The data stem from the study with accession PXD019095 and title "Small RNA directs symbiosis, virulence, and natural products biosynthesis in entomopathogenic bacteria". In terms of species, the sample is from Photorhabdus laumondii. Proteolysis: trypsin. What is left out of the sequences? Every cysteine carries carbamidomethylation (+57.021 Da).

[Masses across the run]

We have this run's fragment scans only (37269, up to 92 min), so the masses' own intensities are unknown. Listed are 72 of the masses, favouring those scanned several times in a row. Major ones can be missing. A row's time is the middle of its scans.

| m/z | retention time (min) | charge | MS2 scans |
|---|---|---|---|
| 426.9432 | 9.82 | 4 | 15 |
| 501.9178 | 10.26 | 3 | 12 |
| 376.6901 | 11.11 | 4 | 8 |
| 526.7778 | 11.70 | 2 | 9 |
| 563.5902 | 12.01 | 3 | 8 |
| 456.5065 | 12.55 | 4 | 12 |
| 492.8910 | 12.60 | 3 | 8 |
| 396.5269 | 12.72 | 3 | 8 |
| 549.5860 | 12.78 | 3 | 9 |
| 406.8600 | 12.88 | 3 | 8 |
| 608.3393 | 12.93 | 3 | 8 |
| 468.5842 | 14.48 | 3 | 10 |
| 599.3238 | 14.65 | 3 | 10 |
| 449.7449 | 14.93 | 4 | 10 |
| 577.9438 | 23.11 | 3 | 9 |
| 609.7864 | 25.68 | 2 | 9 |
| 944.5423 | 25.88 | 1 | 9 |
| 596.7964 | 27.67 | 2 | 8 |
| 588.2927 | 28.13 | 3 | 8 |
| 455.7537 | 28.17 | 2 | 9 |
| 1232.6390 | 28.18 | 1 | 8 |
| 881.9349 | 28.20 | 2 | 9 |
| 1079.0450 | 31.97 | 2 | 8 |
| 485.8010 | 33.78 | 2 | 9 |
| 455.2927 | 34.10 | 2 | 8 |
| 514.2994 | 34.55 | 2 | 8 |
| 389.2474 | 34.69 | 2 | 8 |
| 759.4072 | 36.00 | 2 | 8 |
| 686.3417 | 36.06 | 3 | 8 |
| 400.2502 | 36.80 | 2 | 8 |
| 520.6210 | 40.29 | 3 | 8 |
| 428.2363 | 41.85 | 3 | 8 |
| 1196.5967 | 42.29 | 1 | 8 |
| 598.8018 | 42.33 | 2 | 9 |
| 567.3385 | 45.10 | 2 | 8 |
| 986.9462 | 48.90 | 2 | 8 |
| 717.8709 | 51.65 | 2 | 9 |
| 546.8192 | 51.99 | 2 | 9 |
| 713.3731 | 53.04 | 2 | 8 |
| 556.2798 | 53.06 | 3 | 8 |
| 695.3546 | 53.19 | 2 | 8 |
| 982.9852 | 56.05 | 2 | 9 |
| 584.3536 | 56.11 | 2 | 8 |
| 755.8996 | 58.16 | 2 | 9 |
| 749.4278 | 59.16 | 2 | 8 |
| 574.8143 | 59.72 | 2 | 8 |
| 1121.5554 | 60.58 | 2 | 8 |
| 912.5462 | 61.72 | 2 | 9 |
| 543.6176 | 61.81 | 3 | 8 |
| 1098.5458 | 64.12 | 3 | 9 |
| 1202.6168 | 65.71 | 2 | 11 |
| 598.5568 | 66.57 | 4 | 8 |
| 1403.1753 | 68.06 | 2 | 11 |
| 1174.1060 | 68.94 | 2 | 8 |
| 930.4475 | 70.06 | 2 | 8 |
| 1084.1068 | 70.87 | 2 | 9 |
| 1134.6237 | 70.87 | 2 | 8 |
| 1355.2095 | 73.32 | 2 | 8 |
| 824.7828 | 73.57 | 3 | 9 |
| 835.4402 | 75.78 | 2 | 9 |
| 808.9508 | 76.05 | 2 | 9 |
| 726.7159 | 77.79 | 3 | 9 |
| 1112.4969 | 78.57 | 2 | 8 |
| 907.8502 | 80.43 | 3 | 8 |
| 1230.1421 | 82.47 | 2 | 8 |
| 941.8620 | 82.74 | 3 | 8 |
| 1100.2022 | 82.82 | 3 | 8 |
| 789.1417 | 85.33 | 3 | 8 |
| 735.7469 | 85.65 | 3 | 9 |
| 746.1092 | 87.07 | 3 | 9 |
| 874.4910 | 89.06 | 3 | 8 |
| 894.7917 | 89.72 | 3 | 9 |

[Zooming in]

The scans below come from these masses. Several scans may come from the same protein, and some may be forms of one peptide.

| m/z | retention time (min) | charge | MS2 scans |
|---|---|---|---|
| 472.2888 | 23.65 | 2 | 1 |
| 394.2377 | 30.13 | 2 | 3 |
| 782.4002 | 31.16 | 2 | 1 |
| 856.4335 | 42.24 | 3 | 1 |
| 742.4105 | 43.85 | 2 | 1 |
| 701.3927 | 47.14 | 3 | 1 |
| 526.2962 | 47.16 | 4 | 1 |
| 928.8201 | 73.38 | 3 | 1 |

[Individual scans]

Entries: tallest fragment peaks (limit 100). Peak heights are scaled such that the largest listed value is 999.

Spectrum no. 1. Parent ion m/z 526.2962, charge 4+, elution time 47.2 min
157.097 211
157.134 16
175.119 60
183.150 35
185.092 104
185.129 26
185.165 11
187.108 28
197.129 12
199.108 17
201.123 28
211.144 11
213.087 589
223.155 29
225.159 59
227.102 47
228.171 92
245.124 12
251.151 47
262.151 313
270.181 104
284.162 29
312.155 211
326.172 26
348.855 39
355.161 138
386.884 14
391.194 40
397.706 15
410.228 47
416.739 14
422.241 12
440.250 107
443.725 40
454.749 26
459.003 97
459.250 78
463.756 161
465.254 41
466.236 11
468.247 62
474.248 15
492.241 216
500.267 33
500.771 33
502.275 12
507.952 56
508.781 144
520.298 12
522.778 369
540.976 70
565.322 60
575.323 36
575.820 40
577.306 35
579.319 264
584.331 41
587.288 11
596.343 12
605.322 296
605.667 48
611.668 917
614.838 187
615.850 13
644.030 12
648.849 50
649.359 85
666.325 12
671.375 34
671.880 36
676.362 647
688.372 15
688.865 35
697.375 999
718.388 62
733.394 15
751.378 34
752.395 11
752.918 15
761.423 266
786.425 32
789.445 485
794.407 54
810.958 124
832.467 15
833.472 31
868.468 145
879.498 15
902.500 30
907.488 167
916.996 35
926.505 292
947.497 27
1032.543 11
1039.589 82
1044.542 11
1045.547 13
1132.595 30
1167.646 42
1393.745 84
Rank 1: GVIPDVKPEQIHLAITESR (confident, 99%)
Protein: PhoH-like protein (GPY51_11890, A0A6L9JSQ1)
Annotation:
- y1, 175.119
- y2, 262.151
- y3, 391.194
- y4, 492.241
- y5, 605.322
- y6, 676.362
- y7, 789.445
- y8, 926.505
- y8^2+, 463.756
- y9, 1039.589
- y9^2+, 520.298
- y10, 1167.646
- y10^2+, 584.331
- y11^2+, 648.849
- y12, 1393.745
- y12^2+, 697.375
- y12^3+, 465.254
- y13^2+, 761.423
- y13^3+, 507.952
- y14^2+, 810.958
- y14^3+, 540.976
- y15^2+, 868.468
- y15^3+, 579.319
- y16^2+, 916.996
- y16^3+, 611.668
- y16^4+, 459.003
- y17^3+, 649.359
- b2, 157.097
- b3, 270.181
- y2-NH3, 245.124
- y8-H2O^2+, 454.749
- y10-H2O^2+, 575.323
- y10-NH3^2+, 575.820
- y12-H2O^2+, 688.372
- y12-NH3^2+, 688.865
- internal-LA-CO, 157.134
- internal-IP-CO, 183.150
- internal-PD-CO, 185.092
- internal-LA, 185.129
- internal-PE-CO, 199.108
- internal-IP, 211.144
- internal-PD, 213.087
- internal-IH-CO, 223.155
- internal-PE, 227.102
- internal-VK, 228.171
- internal-IH, 251.151
- internal-PDV, 312.155
- internal-IPD, 326.172
- internal-PEQ, 355.161
- internal-PDVK, 440.250
- internal-PEQI, 468.247
- internal-PEQIHL, 718.388
- y16^4+ isotope, 459.250

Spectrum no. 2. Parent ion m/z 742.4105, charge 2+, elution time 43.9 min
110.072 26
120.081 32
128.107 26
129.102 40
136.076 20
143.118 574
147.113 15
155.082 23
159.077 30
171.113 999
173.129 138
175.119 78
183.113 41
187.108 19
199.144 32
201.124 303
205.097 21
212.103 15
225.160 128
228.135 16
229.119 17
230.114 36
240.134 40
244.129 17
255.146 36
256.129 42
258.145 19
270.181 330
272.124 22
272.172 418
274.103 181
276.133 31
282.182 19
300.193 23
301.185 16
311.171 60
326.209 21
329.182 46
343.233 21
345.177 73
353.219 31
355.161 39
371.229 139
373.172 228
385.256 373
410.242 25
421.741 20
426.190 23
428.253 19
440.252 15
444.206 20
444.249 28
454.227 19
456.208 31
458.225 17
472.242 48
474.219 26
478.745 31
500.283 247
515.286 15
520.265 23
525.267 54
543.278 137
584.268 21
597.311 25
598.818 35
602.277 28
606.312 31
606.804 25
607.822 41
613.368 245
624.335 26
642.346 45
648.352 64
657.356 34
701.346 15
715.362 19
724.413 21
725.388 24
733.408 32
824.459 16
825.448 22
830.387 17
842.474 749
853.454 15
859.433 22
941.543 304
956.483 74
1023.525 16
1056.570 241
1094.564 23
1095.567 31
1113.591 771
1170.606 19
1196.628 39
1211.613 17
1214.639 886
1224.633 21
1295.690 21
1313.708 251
Rank 1: AVVTGDVTQIDLPR (confident, 99%)
Protein: PhoH-like protein (GPY51_11890, A0A6L9JSQ1)
Annotation:
- y1, 175.119
- y2, 272.172
- y3, 385.256
- y4, 500.283
- y5, 613.368
- y7, 842.474
- y7^2+, 421.741
- y8, 941.543
- y9, 1056.570
- y10, 1113.591
- y11, 1214.639
- y11^2+, 607.822
- y12, 1313.708
- y12^2+, 657.356
- b2, 171.113
- b3, 270.181
- b4, 371.229
- b5, 428.253
- b6, 543.278
- b7, 642.346
- y2-NH3, 255.146
- y7-H2O, 824.459
- y7-NH3, 825.448
- y11-H2O, 1196.628
- y11-H2O^2+, 598.818
- y12-H2O, 1295.690
- y12-H2O^2+, 648.352
- b4-H2O, 353.219
- b5-H2O, 410.242
- b6-H2O, 525.267
- b7-H2O, 624.335
- b8-H2O, 725.388
- a2, 143.118
- a4, 343.233
- a6, 515.286
- precursor-H2O^2+, 733.408
- internal-TG, 159.077
- internal-VT-CO, 173.129
- internal-VT-H2O, 183.113
- internal-VV, 199.144
- internal-VT, 201.124
- internal-TQ-H2O, 212.103
- internal-ID, 229.119
- internal-TQ, 230.114
- internal-VTG-H2O, 240.134
- internal-VTG, 258.145
- internal-GDV, 272.124
- internal-TGD, 274.103
- internal-VVT-H2O, 282.182
- internal-VVT, 300.193
- internal-VTQ-H2O, 311.171
- internal-VTQ, 329.182
- internal-VTGD, 373.172
- internal-DVTQ, 444.206
- internal-TQID, 458.225

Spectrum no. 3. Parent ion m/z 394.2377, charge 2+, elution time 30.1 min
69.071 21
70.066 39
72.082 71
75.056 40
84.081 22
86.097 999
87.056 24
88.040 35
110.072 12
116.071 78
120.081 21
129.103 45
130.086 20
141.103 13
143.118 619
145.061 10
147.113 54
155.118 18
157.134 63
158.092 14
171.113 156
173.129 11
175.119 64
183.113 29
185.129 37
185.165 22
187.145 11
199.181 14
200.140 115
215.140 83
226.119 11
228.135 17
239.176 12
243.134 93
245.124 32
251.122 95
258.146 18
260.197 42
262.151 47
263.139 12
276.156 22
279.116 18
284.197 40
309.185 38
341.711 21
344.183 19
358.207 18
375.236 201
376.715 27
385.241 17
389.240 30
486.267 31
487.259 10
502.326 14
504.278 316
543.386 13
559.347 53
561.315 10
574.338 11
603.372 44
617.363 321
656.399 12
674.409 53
Rank 1: LGIEISR (tentative, 55%) / GIIELSR (tentative, 40%)
Protein: PhoH-like protein (GPY51_11890, A0A6L9JSQ1), if the peptide is right
Annotation for the leading candidate:
- y1, 175.119
- y2, 262.151
- y3, 375.236
- y4, 504.278
- y5, 617.363
- y5^2+, 309.185
- b2, 171.113
- b3, 284.197
- y1-NH3, 158.092
- y2-NH3, 245.124
- y3-NH3, 358.207
- y4-H2O, 486.267
- a2, 143.118
- internal-IE-CO, 215.140
- internal-IE, 243.134
- immonium L/I, 86.097
Probably mixed in: IATLELK/2 at m/z 394.25, with y1 147.113, b2 185.129, y2 260.197, y3 389.240, y4 502.326, y5 603.372, y6 674.409

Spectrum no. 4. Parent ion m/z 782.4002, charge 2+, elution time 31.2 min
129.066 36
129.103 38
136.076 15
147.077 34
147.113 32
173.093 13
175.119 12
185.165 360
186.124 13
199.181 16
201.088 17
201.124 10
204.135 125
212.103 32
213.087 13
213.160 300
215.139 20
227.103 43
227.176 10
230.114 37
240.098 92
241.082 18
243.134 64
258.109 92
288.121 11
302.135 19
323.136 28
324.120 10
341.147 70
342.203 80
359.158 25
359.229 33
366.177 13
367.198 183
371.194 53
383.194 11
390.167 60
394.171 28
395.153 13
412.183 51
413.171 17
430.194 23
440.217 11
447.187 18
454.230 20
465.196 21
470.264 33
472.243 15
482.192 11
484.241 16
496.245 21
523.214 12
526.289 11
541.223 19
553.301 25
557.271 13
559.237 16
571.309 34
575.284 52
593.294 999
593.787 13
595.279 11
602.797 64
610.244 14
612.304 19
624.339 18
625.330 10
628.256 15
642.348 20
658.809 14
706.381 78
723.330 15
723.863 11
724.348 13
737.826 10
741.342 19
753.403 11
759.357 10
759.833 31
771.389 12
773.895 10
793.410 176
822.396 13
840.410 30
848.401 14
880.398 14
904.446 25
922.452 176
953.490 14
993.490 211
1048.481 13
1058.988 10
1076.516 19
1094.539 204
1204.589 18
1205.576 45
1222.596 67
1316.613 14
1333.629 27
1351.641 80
Rank 1: VLEQTAESIPEYGK (confident, 99%)
Protein: PhoH-like protein (GPY51_11890, A0A6L9JSQ1)
Annotation:
- y1, 147.113
- y2, 204.135
- y3, 367.198
- y4, 496.245
- y5, 593.294
- y6, 706.381
- y7, 793.410
- y8, 922.452
- y9, 993.490
- y10, 1094.539
- y11, 1222.596
- y12, 1351.641
- b2, 213.160
- b3, 342.203
- b4, 470.264
- b5, 571.309
- b6, 642.348
- b7, 771.389
- y1-H2O, 129.103
- y2-H2O, 186.124
- y5-H2O, 575.284
- y8-H2O, 904.446
- y11-H2O, 1204.589
- y11-NH3, 1205.576
- y11-H2O^2+, 602.797
- y12-H2O, 1333.629
- y13-H2O^2+, 723.863
- y13-NH3^2+, 724.348
- b5-H2O, 553.301
- b6-H2O, 624.339
- b8-H2O, 840.410
- b9-H2O, 953.490
- a2, 185.165
- internal-TA, 173.093
- internal-AE, 201.088
- internal-SI, 201.124
- internal-QT-H2O, 212.103
- internal-LE-CO, 215.139
- internal-PE, 227.103
- internal-QT, 230.114
- internal-EQ-H2O, 240.098
- internal-LE, 243.134
- internal-EQ, 258.109
- internal-AES, 288.121
- internal-TAE, 302.135
- internal-EQT-H2O, 341.147
- internal-EQT, 359.158
- internal-LEQ, 371.194
- internal-PEY, 390.167
- internal-EQTA, 430.194
- internal-PEYG, 447.187
- internal-LEQT, 472.243
- immonium Y, 136.076

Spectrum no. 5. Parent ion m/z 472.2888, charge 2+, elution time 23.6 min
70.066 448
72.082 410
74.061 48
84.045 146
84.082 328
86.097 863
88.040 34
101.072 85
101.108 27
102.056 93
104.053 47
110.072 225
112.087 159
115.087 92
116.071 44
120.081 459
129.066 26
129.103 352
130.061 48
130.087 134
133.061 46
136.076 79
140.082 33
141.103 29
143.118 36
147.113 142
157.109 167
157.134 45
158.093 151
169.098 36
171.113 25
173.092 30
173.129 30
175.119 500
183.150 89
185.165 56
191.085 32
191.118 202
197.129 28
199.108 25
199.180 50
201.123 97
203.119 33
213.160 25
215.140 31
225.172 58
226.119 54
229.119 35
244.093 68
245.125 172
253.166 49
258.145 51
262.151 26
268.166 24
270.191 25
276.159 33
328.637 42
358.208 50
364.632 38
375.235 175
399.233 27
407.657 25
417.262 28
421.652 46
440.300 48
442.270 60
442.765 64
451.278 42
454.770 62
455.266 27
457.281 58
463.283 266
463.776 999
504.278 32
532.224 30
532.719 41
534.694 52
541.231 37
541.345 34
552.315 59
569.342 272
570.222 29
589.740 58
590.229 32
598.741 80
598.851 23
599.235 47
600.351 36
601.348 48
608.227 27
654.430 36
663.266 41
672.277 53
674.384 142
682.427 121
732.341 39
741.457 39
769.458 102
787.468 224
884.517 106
Rank 1: RLGIEISR (confident, 99%)
Protein: PhoH-like protein (GPY51_11890, A0A6L9JSQ1)
Annotation:
- y1, 175.119
- y2, 262.151
- y3, 375.235
- y4, 504.278
- y6, 674.384
- y7, 787.468
- b2, 270.191
- b4, 440.300
- b5, 569.342
- b6, 682.427
- b7, 769.458
- y1-H2O, 157.109
- y1-NH3, 158.093
- y2-NH3, 245.125
- y3-NH3, 358.208
- b2-NH3, 253.166
- b5-NH3, 552.315
- a5, 541.345
- a6, 654.430
- a7, 741.457
- precursor-H2O^2+, 463.283
- precursor-NH3^2+, 463.776
- internal-LG-CO, 143.118
- internal-LG, 171.113
- internal-IS-CO, 173.129
- internal-IS, 201.123
- immonium E-H2O, 84.045
- immonium L/I, 86.097
- immonium E, 102.056
- immonium R-NH3, 112.087

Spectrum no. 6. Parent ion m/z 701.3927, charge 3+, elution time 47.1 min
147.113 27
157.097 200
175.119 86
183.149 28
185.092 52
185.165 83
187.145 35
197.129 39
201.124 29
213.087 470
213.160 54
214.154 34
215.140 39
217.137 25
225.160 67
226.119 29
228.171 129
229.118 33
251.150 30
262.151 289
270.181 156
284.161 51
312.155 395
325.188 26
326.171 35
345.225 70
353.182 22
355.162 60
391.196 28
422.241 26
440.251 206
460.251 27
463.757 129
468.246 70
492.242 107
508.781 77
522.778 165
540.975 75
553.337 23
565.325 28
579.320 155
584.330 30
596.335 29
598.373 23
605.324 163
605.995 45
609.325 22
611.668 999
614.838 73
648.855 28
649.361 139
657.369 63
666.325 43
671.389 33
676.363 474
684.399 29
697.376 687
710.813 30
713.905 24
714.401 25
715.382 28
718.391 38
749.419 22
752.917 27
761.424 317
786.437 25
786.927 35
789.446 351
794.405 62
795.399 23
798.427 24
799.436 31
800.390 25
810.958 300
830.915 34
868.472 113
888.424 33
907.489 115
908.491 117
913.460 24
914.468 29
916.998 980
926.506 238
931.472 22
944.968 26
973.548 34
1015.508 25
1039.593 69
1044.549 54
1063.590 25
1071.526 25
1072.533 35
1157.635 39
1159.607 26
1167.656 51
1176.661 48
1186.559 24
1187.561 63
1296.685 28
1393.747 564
The same neutral mass as scan 1, at another charge and at about the same time. The peaks in common include scan 1's y12, y12^2+, y13^2+, y14^2+, y15^2+, y16^2+, y16^3+ and y17^3+.
Rank 1: GVIPDVKPEQIHLAITESR (confident, 99%)
Protein: PhoH-like protein (GPY51_11890, A0A6L9JSQ1)
Annotation:
- y1, 175.119
- y2, 262.151
- y3, 391.196
- y4, 492.242
- y5, 605.324
- y6, 676.363
- y7, 789.446
- y8, 926.506
- y8^2+, 463.757
- y9, 1039.593
- y10, 1167.656
- y10^2+, 584.330
- y11, 1296.685
- y11^2+, 648.855
- y12, 1393.747
- y12^2+, 697.376
- y13^2+, 761.424
- y14^2+, 810.958
- y15^2+, 868.472
- y16^2+, 916.998
- y16^3+, 611.668
- y17^2+, 973.548
- y17^3+, 649.361
- b2, 157.097
- b3, 270.181
- b11, 1176.661
- b12^2+, 657.369
- b13^2+, 713.905
- b14^2+, 749.419
- y8-H2O, 908.491
- y13-NH3^2+, 752.917
- internal-PD-CO, 185.092
- internal-VI-CO, 185.165
- internal-IT-CO, 187.145
- internal-IT-H2O, 197.129
- internal-PD, 213.087
- internal-VI, 213.160
- internal-IT, 215.140
- internal-VK, 228.171
- internal-IH, 251.150
- internal-PDV, 312.155
- internal-IPD, 326.171
- internal-PEQ, 355.162
- internal-PDVK, 440.251
- internal-PEQI, 468.246
- internal-PEQIHL, 718.391
- b13^2+ isotope, 714.401

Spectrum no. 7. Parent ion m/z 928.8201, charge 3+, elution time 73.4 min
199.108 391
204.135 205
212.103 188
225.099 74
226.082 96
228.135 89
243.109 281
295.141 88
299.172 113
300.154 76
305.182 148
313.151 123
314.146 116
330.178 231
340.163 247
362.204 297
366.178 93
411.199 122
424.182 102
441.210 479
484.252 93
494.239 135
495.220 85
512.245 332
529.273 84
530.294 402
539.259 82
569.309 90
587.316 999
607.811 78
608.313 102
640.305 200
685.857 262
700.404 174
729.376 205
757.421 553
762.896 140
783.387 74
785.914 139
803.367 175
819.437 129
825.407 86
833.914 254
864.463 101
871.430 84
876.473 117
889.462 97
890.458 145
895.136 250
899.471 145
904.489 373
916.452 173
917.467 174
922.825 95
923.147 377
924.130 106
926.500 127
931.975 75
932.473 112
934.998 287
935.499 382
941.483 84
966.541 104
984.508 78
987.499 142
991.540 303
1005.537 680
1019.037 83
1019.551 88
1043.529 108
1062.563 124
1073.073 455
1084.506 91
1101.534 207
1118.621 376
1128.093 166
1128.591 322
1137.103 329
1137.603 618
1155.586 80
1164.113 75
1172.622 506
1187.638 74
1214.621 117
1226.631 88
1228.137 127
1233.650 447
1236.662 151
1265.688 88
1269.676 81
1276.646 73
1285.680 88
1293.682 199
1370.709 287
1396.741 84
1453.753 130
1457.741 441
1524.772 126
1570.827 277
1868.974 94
Rank 1: TPNQAQYIANILSHDITFGIGPAGTGK (confident, 99%)
Protein: PhoH-like protein (GPY51_11890, A0A6L9JSQ1)
Annotation:
- y2, 204.135
- y3, 305.182
- y4, 362.204
- y6, 530.294
- y7, 587.316
- y8, 700.404
- y9, 757.421
- y10, 904.489
- y11, 1005.537
- y12, 1118.621
- y13, 1233.650
- y14, 1370.709
- y14^2+, 685.857
- y15, 1457.741
- y15^2+, 729.376
- y16, 1570.827
- y16^2+, 785.914
- y19, 1868.974
- y19^2+, 934.998
- y20^2+, 991.540
- y21^2+, 1073.073
- y22^2+, 1137.103
- y23^2+, 1172.622
- y25^2+, 1293.682
- y26^3+, 895.136
- b2, 199.108
- b3, 313.151
- b4, 441.210
- b5, 512.245
- b6, 640.305
- b7, 803.367
- b8, 916.452
- b9, 987.499
- b10, 1101.534
- b11, 1214.621
- b15^2+, 833.914
- b16^2+, 890.458
- y7-H2O, 569.309
- y22-NH3^2+, 1128.591
- y23-NH3^2+, 1164.113
- y24-NH3^2+, 1228.137
- b3-H2O, 295.141
- b4-NH3, 424.182
- b5-H2O, 494.239
- b5-NH3, 495.220
- b10-NH3, 1084.506
- b15-NH3^2+, 825.407
- b17-H2O^2+, 931.975
- b17-NH3^2+, 932.473
- a5, 484.252
- precursor-NH3^3+, 923.147
- internal-PN, 212.103
- internal-SH, 225.099
- internal-NI, 228.135
- internal-NQ, 243.109
- internal-IAN, 299.172
- internal-NQA, 314.146
- internal-PNQ, 340.163
- internal-HDI, 366.178
- internal-PNQA, 411.199
- internal-PNQAQ, 539.259
- b8 isotope, 917.467
- y19^2+ isotope, 935.499
- y22^2+ isotope, 1137.603

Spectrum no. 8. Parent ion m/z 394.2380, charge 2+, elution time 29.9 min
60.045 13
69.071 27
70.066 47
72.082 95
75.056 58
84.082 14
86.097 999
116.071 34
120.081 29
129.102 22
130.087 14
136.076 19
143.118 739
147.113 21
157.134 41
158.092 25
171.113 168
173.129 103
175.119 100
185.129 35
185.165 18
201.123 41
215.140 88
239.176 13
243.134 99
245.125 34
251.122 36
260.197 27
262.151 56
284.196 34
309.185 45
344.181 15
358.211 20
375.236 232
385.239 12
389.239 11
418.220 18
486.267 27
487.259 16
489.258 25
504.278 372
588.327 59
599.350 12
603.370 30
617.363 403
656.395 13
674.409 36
Rank 1: GIIELSR (leaning, 80%) / LGIEISR (doubtful, 10%)
Annotation for the leading candidate:
- y1, 175.119
- y2, 262.151
- y3, 375.236
- y4, 504.278
- y5, 617.363
- y5^2+, 309.185
- b2, 171.113
- b3, 284.196
- y1-NH3, 158.092
- y2-NH3, 245.125
- y3-NH3, 358.211
- y4-H2O, 486.267
- y5-H2O, 599.350
- a2, 143.118
- internal-LS-CO, 173.129
- internal-LS, 201.123
- internal-IE-CO, 215.140
- internal-IE, 243.134
- immonium S, 60.045
- immonium L/I, 86.097

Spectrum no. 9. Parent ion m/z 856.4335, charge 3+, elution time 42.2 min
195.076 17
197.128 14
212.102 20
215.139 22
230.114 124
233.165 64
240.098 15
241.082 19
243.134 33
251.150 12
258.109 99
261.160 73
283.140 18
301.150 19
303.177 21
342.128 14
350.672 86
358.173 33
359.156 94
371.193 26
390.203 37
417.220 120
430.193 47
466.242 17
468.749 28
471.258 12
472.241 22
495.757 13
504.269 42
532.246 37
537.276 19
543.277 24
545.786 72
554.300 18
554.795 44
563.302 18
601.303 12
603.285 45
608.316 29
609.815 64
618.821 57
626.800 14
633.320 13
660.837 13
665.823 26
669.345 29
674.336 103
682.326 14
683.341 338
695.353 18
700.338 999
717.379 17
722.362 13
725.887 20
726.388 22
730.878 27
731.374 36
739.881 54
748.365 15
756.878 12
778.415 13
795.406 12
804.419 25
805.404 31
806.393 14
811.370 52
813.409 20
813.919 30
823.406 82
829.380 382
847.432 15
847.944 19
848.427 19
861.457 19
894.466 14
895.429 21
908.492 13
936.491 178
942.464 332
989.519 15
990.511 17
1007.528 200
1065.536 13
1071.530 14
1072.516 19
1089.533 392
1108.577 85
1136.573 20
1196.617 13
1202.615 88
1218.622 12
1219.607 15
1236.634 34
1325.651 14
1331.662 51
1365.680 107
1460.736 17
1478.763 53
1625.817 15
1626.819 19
Rank 1: TQQIHSQIATQEIFLEPADNQR (confident, 99%)
Protein: PhoH-like protein (GPY51_11890, A0A6L9JSQ1)
Annotation:
- y2, 303.177
- y3, 417.220
- y4, 532.246
- y5, 603.285
- y6, 700.338
- y6^2+, 350.672
- y7, 829.380
- y8, 942.464
- y9, 1089.533
- y10, 1202.615
- y11, 1331.662
- b2, 230.114
- b3, 358.173
- b4, 471.258
- b5, 608.316
- b6, 695.353
- b7, 823.406
- b8, 936.491
- b8^2+, 468.749
- b9, 1007.528
- b9^2+, 504.269
- b10, 1108.577
- b10^2+, 554.795
- b11, 1236.634
- b11^2+, 618.821
- b12, 1365.680
- b12^2+, 683.341
- b13, 1478.763
- b13^2+, 739.881
- b14, 1625.817
- y6-H2O, 682.326
- y7-H2O, 811.370
- y9-H2O, 1071.530
- y9-NH3, 1072.516
- b2-H2O, 212.102
- b9-H2O, 989.519
- b9-NH3^2+, 495.757
- b10-H2O^2+, 545.786
- b11-H2O, 1218.622
- b11-NH3, 1219.607
- b11-H2O^2+, 609.815
- b12-H2O^2+, 674.336
- b13-H2O^2+, 730.878
- b13-NH3^2+, 731.374
- b14-H2O^2+, 804.419
- a7, 795.406
- a8, 908.492
- internal-EI-CO, 215.139
- internal-IF-CO, 233.165
- internal-QE-H2O, 240.098
- internal-EI, 243.134
- internal-IH, 251.150
- internal-QE, 258.109
- internal-IF, 261.160
- internal-ATQ-H2O, 283.140
- internal-ATQ, 301.150
- internal-TQE, 359.156
- internal-QEI, 371.193
- internal-EIF, 390.203
- internal-ATQE, 430.193
- internal-QIHS, 466.242
- internal-TQEI, 472.241
- b9-H2O isotope, 990.511
- b14 isotope, 1626.819

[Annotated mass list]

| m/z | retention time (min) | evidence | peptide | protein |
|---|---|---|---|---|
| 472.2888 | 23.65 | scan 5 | RLGIEISR | PhoH-like protein (A0A6L9JSQ1) |
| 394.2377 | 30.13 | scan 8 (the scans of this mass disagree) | GIIELSR (uncertain) | - |
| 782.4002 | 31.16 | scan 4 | VLEQTAESIPEYGK | PhoH-like protein (A0A6L9JSQ1) |
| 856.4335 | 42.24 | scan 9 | TQQIHSQIATQEIFLEPADNQR | PhoH-like protein (A0A6L9JSQ1) |
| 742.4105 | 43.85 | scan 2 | AVVTGDVTQIDLPR | PhoH-like protein (A0A6L9JSQ1) |
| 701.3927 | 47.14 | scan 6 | GVIPDVKPEQIHLAITESR | PhoH-like protein (A0A6L9JSQ1) |
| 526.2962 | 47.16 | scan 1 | GVIPDVKPEQIHLAITESR | PhoH-like protein (A0A6L9JSQ1) |
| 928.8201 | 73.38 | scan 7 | TPNQAQYIANILSHDITFGIGPAGTGK | PhoH-like protein (A0A6L9JSQ1) |

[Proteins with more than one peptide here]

- Scans 1, 2, 4, 5, 6, 7 and 9: 6 peptides of PhoH-like protein (GPY51_11890, A0A6L9JSQ1). These scans cover residues 2-23, 41-48, 81-113, 128-154 and 271-284 of its 349 residues. Scan 3 may belong here too.